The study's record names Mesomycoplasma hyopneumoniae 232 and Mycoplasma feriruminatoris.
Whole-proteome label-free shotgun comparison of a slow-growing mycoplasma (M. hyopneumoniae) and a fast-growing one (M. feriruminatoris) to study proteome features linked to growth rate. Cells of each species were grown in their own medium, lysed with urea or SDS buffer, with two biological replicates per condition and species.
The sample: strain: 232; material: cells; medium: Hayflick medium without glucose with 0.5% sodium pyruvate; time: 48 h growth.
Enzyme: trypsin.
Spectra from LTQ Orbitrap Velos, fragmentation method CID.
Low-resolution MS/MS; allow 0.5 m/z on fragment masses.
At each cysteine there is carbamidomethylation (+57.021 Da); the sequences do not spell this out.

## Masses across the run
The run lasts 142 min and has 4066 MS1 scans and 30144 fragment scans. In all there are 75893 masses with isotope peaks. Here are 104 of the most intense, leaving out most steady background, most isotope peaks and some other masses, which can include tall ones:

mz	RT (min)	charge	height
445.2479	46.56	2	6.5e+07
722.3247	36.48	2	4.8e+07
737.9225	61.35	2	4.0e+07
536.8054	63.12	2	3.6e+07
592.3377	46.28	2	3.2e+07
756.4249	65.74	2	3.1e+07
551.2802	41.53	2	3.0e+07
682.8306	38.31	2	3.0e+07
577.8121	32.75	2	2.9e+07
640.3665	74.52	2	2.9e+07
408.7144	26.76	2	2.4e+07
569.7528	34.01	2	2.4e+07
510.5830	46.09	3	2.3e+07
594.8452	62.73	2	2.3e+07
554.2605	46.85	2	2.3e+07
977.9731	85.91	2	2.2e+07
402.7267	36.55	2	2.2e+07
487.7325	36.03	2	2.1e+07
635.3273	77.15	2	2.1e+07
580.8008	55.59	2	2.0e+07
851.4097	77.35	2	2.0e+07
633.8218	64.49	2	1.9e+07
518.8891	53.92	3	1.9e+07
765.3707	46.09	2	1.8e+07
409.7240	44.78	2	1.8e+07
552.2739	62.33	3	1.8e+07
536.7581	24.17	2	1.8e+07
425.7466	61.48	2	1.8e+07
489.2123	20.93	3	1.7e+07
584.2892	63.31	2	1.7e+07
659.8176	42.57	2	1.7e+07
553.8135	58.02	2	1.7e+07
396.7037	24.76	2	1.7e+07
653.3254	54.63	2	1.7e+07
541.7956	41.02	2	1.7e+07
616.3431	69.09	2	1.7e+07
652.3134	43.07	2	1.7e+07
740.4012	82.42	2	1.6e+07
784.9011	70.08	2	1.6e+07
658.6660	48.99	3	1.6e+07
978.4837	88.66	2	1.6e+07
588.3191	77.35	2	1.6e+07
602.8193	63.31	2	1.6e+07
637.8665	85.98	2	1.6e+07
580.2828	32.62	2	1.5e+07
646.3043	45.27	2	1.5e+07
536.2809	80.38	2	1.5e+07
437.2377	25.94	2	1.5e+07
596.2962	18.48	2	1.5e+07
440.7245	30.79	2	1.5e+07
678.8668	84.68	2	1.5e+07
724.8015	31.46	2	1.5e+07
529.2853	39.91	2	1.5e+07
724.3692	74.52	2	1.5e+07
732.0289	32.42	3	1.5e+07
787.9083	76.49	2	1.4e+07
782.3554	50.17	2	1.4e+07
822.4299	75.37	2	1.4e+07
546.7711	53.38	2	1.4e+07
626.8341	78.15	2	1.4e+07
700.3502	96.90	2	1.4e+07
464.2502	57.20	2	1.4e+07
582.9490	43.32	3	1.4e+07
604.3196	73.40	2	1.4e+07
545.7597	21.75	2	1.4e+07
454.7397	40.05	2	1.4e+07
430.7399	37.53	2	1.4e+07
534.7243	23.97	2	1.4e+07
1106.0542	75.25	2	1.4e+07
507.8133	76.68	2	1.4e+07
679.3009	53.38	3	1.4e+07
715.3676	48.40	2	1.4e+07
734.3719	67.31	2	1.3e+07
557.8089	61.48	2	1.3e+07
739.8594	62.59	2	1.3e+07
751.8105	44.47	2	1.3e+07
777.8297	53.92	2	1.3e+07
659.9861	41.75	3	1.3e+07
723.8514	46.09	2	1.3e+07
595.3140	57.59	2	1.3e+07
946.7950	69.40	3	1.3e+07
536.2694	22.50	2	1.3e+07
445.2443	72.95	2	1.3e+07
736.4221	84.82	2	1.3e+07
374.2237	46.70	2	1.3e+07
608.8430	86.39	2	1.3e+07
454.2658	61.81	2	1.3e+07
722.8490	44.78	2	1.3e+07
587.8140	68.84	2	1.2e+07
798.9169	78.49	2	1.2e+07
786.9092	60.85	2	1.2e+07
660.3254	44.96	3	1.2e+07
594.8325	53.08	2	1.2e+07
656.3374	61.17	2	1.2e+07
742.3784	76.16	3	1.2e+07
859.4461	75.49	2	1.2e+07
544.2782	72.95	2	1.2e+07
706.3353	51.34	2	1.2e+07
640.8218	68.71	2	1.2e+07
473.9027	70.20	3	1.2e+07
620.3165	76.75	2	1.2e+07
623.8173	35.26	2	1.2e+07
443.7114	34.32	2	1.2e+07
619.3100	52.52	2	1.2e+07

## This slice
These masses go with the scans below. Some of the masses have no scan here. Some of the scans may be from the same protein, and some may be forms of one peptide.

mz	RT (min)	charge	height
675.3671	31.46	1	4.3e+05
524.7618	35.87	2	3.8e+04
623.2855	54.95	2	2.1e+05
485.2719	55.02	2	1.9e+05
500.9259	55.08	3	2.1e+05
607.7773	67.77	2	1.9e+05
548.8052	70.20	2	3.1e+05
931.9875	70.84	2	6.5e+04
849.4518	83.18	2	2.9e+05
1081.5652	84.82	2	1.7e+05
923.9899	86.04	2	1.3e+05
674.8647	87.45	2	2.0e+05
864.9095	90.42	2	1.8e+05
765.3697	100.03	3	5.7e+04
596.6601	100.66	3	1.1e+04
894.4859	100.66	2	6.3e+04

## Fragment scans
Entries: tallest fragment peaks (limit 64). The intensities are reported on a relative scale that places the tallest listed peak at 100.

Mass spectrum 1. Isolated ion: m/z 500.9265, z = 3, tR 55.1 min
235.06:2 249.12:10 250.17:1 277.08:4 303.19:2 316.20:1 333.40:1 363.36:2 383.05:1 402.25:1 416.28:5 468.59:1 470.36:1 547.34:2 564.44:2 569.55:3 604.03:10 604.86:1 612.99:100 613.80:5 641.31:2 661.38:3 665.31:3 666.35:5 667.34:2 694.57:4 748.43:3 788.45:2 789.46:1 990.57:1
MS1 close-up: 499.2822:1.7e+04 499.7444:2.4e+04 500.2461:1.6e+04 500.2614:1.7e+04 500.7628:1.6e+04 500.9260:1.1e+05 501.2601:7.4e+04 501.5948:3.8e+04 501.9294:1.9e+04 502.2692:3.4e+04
Annotation: y3 416.28 | y4 547.34 | y6 661.38 | y7 748.43 | y10^2 564.44 | y11^2 612.99 | y12^2 694.57 | b2 277.08 | y11-H2O^2 604.03 | a2 249.12
Likeliest peptide: LYPHELSGGMIQR
Conf.: 99%

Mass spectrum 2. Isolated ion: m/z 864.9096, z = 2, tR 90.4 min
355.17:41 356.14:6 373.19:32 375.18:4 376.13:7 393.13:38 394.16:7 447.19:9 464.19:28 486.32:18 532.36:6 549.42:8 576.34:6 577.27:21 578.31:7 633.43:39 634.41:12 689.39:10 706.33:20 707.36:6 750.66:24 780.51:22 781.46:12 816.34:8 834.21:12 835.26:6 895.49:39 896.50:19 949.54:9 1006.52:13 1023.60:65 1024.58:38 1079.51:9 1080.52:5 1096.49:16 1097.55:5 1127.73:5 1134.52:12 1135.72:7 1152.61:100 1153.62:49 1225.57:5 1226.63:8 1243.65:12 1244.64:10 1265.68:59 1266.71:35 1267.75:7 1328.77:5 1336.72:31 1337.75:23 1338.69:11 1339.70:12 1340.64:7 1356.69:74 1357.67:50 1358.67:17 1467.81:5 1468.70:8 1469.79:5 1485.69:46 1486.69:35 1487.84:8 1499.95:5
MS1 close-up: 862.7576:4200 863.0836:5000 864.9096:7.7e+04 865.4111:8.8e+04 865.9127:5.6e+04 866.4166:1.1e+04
Annotation: y3 373.19 | y4 486.32 | y5 633.43 | y6 780.51 | y7 895.49 | y8 1023.60 | y9 1152.61 | y10 1265.68 | y11 1336.72 | y12^2 750.66 | b3 393.13 | b4 464.19 | b5 577.27 | b6 706.33 | b8 949.54 | b9 1096.49 | b10 1243.65 | b11 1356.69 | b12 1485.69 | y8-NH3 1006.52 | y9-H2O 1134.52 | b3-H2O 375.18 | b3-NH3 376.13 | b4-NH3 447.19 | b6-NH3 689.39 | b7-H2O 816.34 | b9-NH3 1079.51 | b10-H2O 1225.57 | b10-NH3 1226.63 | b11-NH3 1339.70 | b12-H2O 1467.81 | b12-NH3 1468.70 | a5 549.42 | b3 13C 394.16 | b5 13C 578.31 | y5 13C 634.41 | b6 13C 707.36 | y6 13C 781.46 | y7 13C 896.50 | y8 13C 1024.58 | b9-NH3 13C 1080.52 | b9 13C 1097.55 | y9 13C 1153.62 | b10 13C 1244.64 | y10 13C 1266.71 | y11 13C 1337.75 | b11-NH3 13C 1340.64 | b11 13C 1357.67 | b12-NH3 13C 1469.79 | b12 13C 1486.69
Likeliest peptide: NDYALEQDFFIEPK
Conf.: 99%

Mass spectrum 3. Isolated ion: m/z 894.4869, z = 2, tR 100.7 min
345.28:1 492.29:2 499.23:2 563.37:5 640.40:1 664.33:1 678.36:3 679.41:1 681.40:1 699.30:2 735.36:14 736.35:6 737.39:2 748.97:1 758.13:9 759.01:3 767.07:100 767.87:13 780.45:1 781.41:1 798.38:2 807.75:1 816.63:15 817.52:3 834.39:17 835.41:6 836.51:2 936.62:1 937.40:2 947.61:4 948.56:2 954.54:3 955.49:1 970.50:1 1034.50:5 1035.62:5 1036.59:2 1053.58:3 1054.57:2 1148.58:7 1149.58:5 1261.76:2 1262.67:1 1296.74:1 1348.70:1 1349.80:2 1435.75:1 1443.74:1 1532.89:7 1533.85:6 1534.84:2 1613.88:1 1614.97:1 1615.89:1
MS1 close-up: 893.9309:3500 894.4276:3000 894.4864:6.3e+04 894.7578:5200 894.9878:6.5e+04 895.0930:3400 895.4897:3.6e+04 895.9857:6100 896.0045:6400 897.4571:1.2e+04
Annotation: y4 492.29 | y5 563.37 | y6 678.36 | y7 735.36 | y8 834.39 | y9 947.61 | y10 1034.50 | y11 1148.58 | y12 1261.76 | y15 1532.89 | y15^2 767.07 | y16^2 816.63 | b10 954.54 | b11 1053.58 | b15 1443.74 | y15-H2O^2 758.13 | b11-H2O 1035.62 | y6 13C 679.41 | y8 13C 835.41 | y9 13C 948.56 | b10 13C 955.49 | b11 13C 1054.57 | y11 13C 1149.58 | y12 13C 1262.67 | y15 13C 1533.85
Likeliest peptide: GVVPSSLNSIVGDAFAVR
Conf.: 99%

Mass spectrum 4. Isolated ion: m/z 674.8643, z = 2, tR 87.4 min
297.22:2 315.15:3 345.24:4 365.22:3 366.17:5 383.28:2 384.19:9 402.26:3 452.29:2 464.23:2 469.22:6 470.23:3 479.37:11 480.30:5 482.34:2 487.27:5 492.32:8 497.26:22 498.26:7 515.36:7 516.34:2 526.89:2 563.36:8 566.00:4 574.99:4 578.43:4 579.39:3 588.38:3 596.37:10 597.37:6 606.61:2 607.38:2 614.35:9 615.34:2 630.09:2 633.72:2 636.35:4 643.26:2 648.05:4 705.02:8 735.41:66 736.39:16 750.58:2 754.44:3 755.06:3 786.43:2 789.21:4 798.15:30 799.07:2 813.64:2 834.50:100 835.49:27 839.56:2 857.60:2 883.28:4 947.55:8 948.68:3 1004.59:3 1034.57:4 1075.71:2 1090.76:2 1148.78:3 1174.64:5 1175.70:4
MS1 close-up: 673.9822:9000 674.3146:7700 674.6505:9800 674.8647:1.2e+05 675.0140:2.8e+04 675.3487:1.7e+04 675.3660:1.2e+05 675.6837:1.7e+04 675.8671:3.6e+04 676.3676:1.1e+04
Against scan 3, this peptide measures about 439.25 Da lighter. Shared peaks include scan 3's y4, y5, y7, y8, y9 and y10. Moved by the same mass: that scan's b10 to 515.36 (b5 here), b11 to 614.35 (b6 here), b15 to 1004.59 (b10 here).
Annotation: y3 345.24 | y4 492.32 | y5 563.36 | y7 735.41 | y8 834.50 | y9 947.55 | y10 1034.57 | y11^2 574.99 | b3 315.15 | b4 402.26 | b5 515.36 | b6 614.35 | b8 786.43 | b9 857.60 | b10 1004.59 | b12 1174.64 | b3-H2O 297.22 | b4-H2O 384.19 | b5-H2O 497.26 | b6-H2O 596.37 | b9-H2O 839.56 | a5 487.27 | b5 13C 516.34 | b6 13C 615.34 | y7 13C 736.39 | y8 13C 835.49 | y9 13C 948.68 | b12 13C 1175.70
Likeliest peptide: SLNSIVGDAFAVR
Conf.: 99%

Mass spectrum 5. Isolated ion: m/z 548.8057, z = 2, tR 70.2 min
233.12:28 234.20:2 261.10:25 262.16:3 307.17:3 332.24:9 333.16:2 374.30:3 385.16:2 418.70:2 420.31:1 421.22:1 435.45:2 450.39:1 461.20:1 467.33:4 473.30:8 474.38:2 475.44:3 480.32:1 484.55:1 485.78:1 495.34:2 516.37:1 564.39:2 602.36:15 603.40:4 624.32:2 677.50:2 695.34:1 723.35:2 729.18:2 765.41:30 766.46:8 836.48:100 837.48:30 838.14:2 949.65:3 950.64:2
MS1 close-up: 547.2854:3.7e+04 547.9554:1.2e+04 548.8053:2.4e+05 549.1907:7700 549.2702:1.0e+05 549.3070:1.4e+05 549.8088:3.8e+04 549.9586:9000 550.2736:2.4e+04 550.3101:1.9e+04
Annotation: y3 374.30 | y4 473.30 | y5 602.36 | y6 765.41 | y7 836.48 | y8 949.65 | y8^2 475.44 | b2 261.10 | b3 332.24 | b4 495.34 | b5 624.32 | b6 723.35 | b7 837.48 | a2 233.12 | a4 467.33 | y4 13C 474.38 | y5 13C 603.40 | y6 13C 766.46
Likeliest peptide: FLAYEVNIK
Conf.: 99%

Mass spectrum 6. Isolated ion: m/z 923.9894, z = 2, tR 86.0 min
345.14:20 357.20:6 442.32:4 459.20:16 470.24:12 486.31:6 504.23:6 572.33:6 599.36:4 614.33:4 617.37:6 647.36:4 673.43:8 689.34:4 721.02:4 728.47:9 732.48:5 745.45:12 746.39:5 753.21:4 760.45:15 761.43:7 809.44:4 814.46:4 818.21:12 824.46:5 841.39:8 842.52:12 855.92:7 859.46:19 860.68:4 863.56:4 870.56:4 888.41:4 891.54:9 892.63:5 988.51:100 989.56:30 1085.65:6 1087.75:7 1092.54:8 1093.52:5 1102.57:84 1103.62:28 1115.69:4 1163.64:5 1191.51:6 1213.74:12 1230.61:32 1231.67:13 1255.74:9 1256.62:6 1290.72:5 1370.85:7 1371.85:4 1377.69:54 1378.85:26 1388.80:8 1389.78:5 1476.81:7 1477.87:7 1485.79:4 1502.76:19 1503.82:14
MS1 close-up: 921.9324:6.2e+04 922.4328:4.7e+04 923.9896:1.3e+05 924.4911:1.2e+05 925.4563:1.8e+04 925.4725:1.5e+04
Annotation: y3 345.14 | y4 459.20 | y5 572.33 | y6 673.43 | y7 760.45 | y8 891.54 | y9 988.51 | y10 1102.57 | y11 1230.61 | y12 1377.69 | y12^2 689.34 | y13 1476.81 | y15^2 818.21 | b5 470.24 | b6 617.37 | b7 745.45 | b8 859.46 | b13 1388.80 | b14 1502.76 | b6-H2O 599.36 | b7-NH3 728.47 | b8-H2O 841.39 | b8-NH3 842.52 | b13-H2O 1370.85 | b14-NH3 1485.79 | b7 13C 746.39 | y7 13C 761.43 | y8 13C 892.63 | y9 13C 989.56 | y10 13C 1103.62 | y11 13C 1231.67 | b13-H2O 13C 1371.85 | y12 13C 1378.85 | b13 13C 1389.78 | y13 13C 1477.87 | b14 13C 1503.82
Likeliest peptide: VISAVFQNPMSTLNPTK
Conf.: 99%

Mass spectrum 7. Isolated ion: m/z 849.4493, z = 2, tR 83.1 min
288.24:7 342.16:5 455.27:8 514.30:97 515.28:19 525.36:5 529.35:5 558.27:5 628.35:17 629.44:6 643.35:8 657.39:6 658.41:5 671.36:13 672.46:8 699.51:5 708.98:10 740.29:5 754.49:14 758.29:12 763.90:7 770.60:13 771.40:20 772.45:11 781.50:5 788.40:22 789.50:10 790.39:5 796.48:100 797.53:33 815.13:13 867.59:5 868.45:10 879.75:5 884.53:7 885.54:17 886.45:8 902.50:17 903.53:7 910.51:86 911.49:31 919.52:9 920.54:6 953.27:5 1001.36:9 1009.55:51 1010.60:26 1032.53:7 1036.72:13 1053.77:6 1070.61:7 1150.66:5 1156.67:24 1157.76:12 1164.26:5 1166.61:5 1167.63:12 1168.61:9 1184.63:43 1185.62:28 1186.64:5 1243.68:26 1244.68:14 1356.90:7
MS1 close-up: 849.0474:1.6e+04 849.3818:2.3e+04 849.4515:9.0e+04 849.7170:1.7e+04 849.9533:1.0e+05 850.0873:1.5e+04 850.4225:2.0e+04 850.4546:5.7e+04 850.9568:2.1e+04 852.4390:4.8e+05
Annotation: y2 288.24 | y4 514.30 | y5 628.35 | y6 699.51 | y7 796.48 | y8 910.51 | y9 1009.55 | y10 1156.67 | y11 1243.68 | y12 1356.90 | b3 342.16 | b4 455.27 | b7 788.40 | b8 902.50 | b10 1070.61 | b11 1184.63 | b5-NH3 525.36 | b6-H2O 671.36 | b7-NH3 771.40 | b8-H2O 884.53 | b8-NH3 885.54 | b11-H2O 1166.61 | b11-NH3 1167.63 | y4 13C 515.28 | y5 13C 629.44 | b7-NH3 13C 772.45 | b7 13C 789.50 | y7 13C 797.53 | b8-NH3 13C 886.45 | b8 13C 903.53 | y8 13C 911.49 | y9 13C 1010.60 | y10 13C 1157.76 | b11-NH3 13C 1168.61 | b11 13C 1185.62 | y11 13C 1244.68
Likeliest peptide: NLNLSFVNPANPEIR
Conf.: 99%

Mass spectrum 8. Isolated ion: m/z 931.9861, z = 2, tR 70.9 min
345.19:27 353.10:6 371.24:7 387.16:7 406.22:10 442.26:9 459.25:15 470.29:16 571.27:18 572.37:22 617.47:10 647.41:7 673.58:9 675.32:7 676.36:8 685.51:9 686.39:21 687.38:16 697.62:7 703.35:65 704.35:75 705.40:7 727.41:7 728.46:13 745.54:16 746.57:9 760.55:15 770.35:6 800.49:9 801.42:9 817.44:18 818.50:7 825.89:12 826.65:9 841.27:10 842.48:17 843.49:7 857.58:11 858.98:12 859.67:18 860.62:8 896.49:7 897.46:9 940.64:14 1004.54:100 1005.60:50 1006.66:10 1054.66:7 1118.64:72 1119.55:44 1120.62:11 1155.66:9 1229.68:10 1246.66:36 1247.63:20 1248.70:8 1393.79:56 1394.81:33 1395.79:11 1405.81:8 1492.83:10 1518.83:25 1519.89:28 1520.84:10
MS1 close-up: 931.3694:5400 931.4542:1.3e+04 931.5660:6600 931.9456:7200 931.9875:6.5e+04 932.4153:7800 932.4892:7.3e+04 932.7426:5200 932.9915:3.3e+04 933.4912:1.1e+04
Against scan 6, the neutral mass is about 15.99 Da heavier. The peaks in common include that scan's b6, b7, b8, y3, y4, y5, y6 and y7. Moved by the same mass: that scan's b14 to 1518.83, y9 to 1004.54, y10 to 1118.64, y11 to 1246.66, y12 to 1393.79.
Annotation: y3 345.19 | y4 459.25 | y5 572.37 | y6 673.58 | y7 760.55 | y9 1004.54 | y10 1118.64 | y11 1246.66 | y12 1393.79 | y12^2 697.62 | y13 1492.83 | y15^2 825.89 | b4 371.24 | b5 470.29 | b6 617.47 | b7 745.54 | b8 859.67 | b14 1518.83 | y11-NH3 1229.68 | b4-H2O 353.10 | b7-H2O 727.41 | b7-NH3 728.46 | b8-NH3 842.48 | y4-NH3 or a5 442.26 | b7 13C 746.57 | b8-NH3 13C 843.49 | b8 13C 860.62 | y9 13C 1005.60 | y10 13C 1119.55 | y11 13C 1247.63 | y12 13C 1394.81 | b14 13C 1519.89
Likeliest peptide: VISAVFQNPM(+15.99)STLNPTK
Conf.: 99%

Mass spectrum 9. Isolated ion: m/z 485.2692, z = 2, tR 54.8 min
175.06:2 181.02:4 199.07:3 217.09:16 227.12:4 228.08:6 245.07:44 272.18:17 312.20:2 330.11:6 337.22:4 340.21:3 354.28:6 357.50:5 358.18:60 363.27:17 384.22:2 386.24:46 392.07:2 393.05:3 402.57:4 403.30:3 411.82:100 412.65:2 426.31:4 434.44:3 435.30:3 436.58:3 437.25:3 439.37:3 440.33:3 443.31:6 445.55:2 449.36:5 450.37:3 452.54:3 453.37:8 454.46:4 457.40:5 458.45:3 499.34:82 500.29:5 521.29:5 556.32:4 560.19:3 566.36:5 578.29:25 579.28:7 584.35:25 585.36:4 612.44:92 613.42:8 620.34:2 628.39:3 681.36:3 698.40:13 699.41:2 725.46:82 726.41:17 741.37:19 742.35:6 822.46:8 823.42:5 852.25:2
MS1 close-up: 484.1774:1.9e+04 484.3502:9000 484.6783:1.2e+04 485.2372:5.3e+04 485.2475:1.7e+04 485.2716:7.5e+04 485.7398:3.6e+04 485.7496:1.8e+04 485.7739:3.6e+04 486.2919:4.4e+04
Annotation: y1 175.06 | y2 272.18 | y3 386.24 | y4 499.34 | y5 612.44 | y6 725.46 | y6^2 363.27 | b2 245.07 | b3 358.18 | b5 584.35 | b6 698.40 | b2-H2O 227.12 | b3-H2O 340.21 | b4-H2O 453.37 | b5-H2O 566.36 | b6-NH3 681.36 | a2 217.09 | a3 330.11 | a4 443.31 | a5 556.32 | y4 13C 500.29 | b5 13C 585.36 | y5 13C 613.42 | b6 13C 699.41 | y6 13C 726.41
Likeliest peptide: DEILLNPR
Conf.: 99%

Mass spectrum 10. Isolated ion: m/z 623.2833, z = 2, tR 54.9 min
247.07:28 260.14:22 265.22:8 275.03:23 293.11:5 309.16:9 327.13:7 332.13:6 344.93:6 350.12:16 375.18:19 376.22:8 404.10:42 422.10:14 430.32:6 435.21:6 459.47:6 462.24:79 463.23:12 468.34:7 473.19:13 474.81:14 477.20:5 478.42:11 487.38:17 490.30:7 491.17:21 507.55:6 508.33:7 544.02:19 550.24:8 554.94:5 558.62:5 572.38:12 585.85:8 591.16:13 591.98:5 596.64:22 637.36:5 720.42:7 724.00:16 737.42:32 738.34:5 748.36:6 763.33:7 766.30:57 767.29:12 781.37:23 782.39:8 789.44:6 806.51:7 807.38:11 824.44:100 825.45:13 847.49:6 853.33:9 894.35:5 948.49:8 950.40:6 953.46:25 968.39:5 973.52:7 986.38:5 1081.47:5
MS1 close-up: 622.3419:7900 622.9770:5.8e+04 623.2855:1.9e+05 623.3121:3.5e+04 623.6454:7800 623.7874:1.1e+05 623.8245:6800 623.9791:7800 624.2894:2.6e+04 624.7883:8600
Annotation: y2 260.14 | y3 375.18 | y4 462.24 | y6 737.42 | y7 824.44 | y8 953.46 | y8^2 477.20 | b2 293.11 | b3 422.10 | b5 637.36 | b8 986.38 | y6-NH3 720.42 | y7-NH3 807.38 | b2-H2O 275.03 | b3-H2O 404.10 | b4-H2O 491.17 | b6-H2O 766.30 | b7-H2O 853.33 | b8-H2O 968.39 | b9-H2O 1081.47 | a2 265.22 | y4 13C 463.23 | y6 13C 738.34 | y7 13C 825.45
Likeliest peptide: EYESQFSDLK
Conf.: 98%

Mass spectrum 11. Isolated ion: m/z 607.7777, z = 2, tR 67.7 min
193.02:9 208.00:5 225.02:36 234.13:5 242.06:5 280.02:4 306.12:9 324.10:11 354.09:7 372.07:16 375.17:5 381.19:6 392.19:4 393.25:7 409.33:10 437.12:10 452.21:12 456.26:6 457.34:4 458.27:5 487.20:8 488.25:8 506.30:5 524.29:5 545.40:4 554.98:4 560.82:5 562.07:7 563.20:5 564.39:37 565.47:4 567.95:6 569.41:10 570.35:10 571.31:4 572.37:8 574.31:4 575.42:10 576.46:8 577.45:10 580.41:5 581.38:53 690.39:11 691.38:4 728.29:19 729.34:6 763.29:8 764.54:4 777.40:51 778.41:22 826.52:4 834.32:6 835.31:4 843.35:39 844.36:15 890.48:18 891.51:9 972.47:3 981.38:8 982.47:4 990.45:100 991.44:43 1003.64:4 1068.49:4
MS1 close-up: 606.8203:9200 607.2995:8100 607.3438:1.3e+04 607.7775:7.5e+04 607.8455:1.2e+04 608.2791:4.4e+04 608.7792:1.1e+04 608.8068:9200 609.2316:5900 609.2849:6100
Annotation: y2 234.13 | y3 381.19 | y4 452.21 | y5 581.38 | y6 728.29 | y7 843.35 | y8 990.45 | y9^2 564.39 | b2 225.02 | b3 372.07 | b4 487.20 | b6 763.29 | b7 834.32 | b8 981.38 | b9 1068.49 | y8-H2O 972.47 | b3-H2O 354.09 | y6 13C 729.34 | b7 13C 835.31 | y7 13C 844.36 | b8 13C 982.47 | y8 13C 991.44
Likeliest peptide: SHFDFEAFSK
Conf.: 99%

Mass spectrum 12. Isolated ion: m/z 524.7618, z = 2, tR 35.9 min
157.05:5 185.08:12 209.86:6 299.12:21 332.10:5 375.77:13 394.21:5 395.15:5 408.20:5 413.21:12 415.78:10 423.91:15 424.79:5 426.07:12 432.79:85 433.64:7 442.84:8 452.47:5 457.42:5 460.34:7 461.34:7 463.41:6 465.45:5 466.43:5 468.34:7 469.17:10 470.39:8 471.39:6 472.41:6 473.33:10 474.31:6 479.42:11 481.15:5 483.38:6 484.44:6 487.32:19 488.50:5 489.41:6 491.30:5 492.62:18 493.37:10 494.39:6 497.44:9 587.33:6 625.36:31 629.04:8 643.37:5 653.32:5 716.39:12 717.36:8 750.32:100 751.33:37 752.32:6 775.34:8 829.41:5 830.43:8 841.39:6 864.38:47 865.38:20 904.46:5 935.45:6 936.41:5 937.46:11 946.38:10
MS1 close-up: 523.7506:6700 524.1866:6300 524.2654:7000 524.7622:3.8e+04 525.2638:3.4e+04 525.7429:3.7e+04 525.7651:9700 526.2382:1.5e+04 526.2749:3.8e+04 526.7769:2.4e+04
Annotation: y5 653.32 | y6 750.32 | y6^2 375.77 | y7 864.38 | y7^2 432.79 | y8 935.45 | b2 185.08 | b3 299.12 | y7-H2O^2 423.91 | a2 157.05 | y6 13C 751.33 | y7 13C 865.38
Likeliest peptide: IANPEM(+15.99)VMK
Conf.: 30%
Close rivals: IANPEMVM(+15.99)K (prob. 25%)

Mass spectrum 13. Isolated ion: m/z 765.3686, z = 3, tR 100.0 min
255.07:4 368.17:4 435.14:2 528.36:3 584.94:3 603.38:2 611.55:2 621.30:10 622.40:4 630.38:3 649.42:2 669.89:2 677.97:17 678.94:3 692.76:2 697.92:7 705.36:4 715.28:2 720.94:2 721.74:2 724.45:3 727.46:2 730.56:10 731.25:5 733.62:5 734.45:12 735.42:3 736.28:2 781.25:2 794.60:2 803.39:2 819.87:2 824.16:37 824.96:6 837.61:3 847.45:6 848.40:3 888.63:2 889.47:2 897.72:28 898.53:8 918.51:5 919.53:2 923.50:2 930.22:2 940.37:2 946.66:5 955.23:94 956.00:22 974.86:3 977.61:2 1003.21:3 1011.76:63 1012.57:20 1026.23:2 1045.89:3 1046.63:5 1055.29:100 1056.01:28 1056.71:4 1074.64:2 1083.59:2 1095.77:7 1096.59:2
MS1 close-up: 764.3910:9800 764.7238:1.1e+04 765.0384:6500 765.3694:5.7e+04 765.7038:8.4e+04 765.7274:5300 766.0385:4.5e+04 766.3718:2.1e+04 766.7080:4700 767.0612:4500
Annotation: y5 435.14 | y7 621.30 | y8 734.45 | y9 847.45 | y10 918.51 | y11^2 528.36 | y12^2 584.94 | y13^2 649.42 | y14^2 677.97 | y16^2 824.16 | y17^2 897.72 | y18^2 955.23 | y19^2 1011.76 | y20^2 1055.29 | b8 940.37 | b13^2 724.45 | b15^2 837.61 | b3-H2O 255.07 | b6-H2O 630.38 | y7 13C 622.40 | y8 13C 735.42 | y9 13C 848.40 | y10 13C 919.53
Likeliest peptide: NASIDFYEGEIHALIGESGSGK
Conf.: 99%

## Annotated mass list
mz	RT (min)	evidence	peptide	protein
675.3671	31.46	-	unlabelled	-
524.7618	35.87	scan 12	IANPEM(+15.99)VMK (only a guess)	oppD, if the peptide is right
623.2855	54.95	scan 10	EYESQFSDLK	oppD
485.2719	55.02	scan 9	DEILLNPR	oppD
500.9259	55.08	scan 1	LYPHELSGGMIQR	oppD
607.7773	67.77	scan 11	SHFDFEAFSK	oppD
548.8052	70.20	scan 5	FLAYEVNIK	oppD
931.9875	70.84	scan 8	VISAVFQNPM(+15.99)STLNPTK	oppD
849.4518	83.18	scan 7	NLNLSFVNPANPEIR	oppD
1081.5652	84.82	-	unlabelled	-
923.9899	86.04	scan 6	VISAVFQNPMSTLNPTK	oppD
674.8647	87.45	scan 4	SLNSIVGDAFAVR	oppD
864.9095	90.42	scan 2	NDYALEQDFFIEPK	oppD
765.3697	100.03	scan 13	NASIDFYEGEIHALIGESGSGK	oppD
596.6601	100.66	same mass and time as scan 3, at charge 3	GVVPSSLNSIVGDAFAVR	oppD
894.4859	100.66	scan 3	GVVPSSLNSIVGDAFAVR	oppD

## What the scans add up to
- Scans 1, 2, 3, 4, 5, 6, 7, 8, 9, 10, 11 and 13: 11 peptides of Oligopeptide transport system permease protein (oppD, Q601N5, Mesomycoplasma hyopneumoniae). These scans cover residues 48-57, 60-68, 97-106, 126-140, 146-167, 213-229, 273-285, 363-370 and 395-426 of its 470 residues. Scan 12 may belong here too.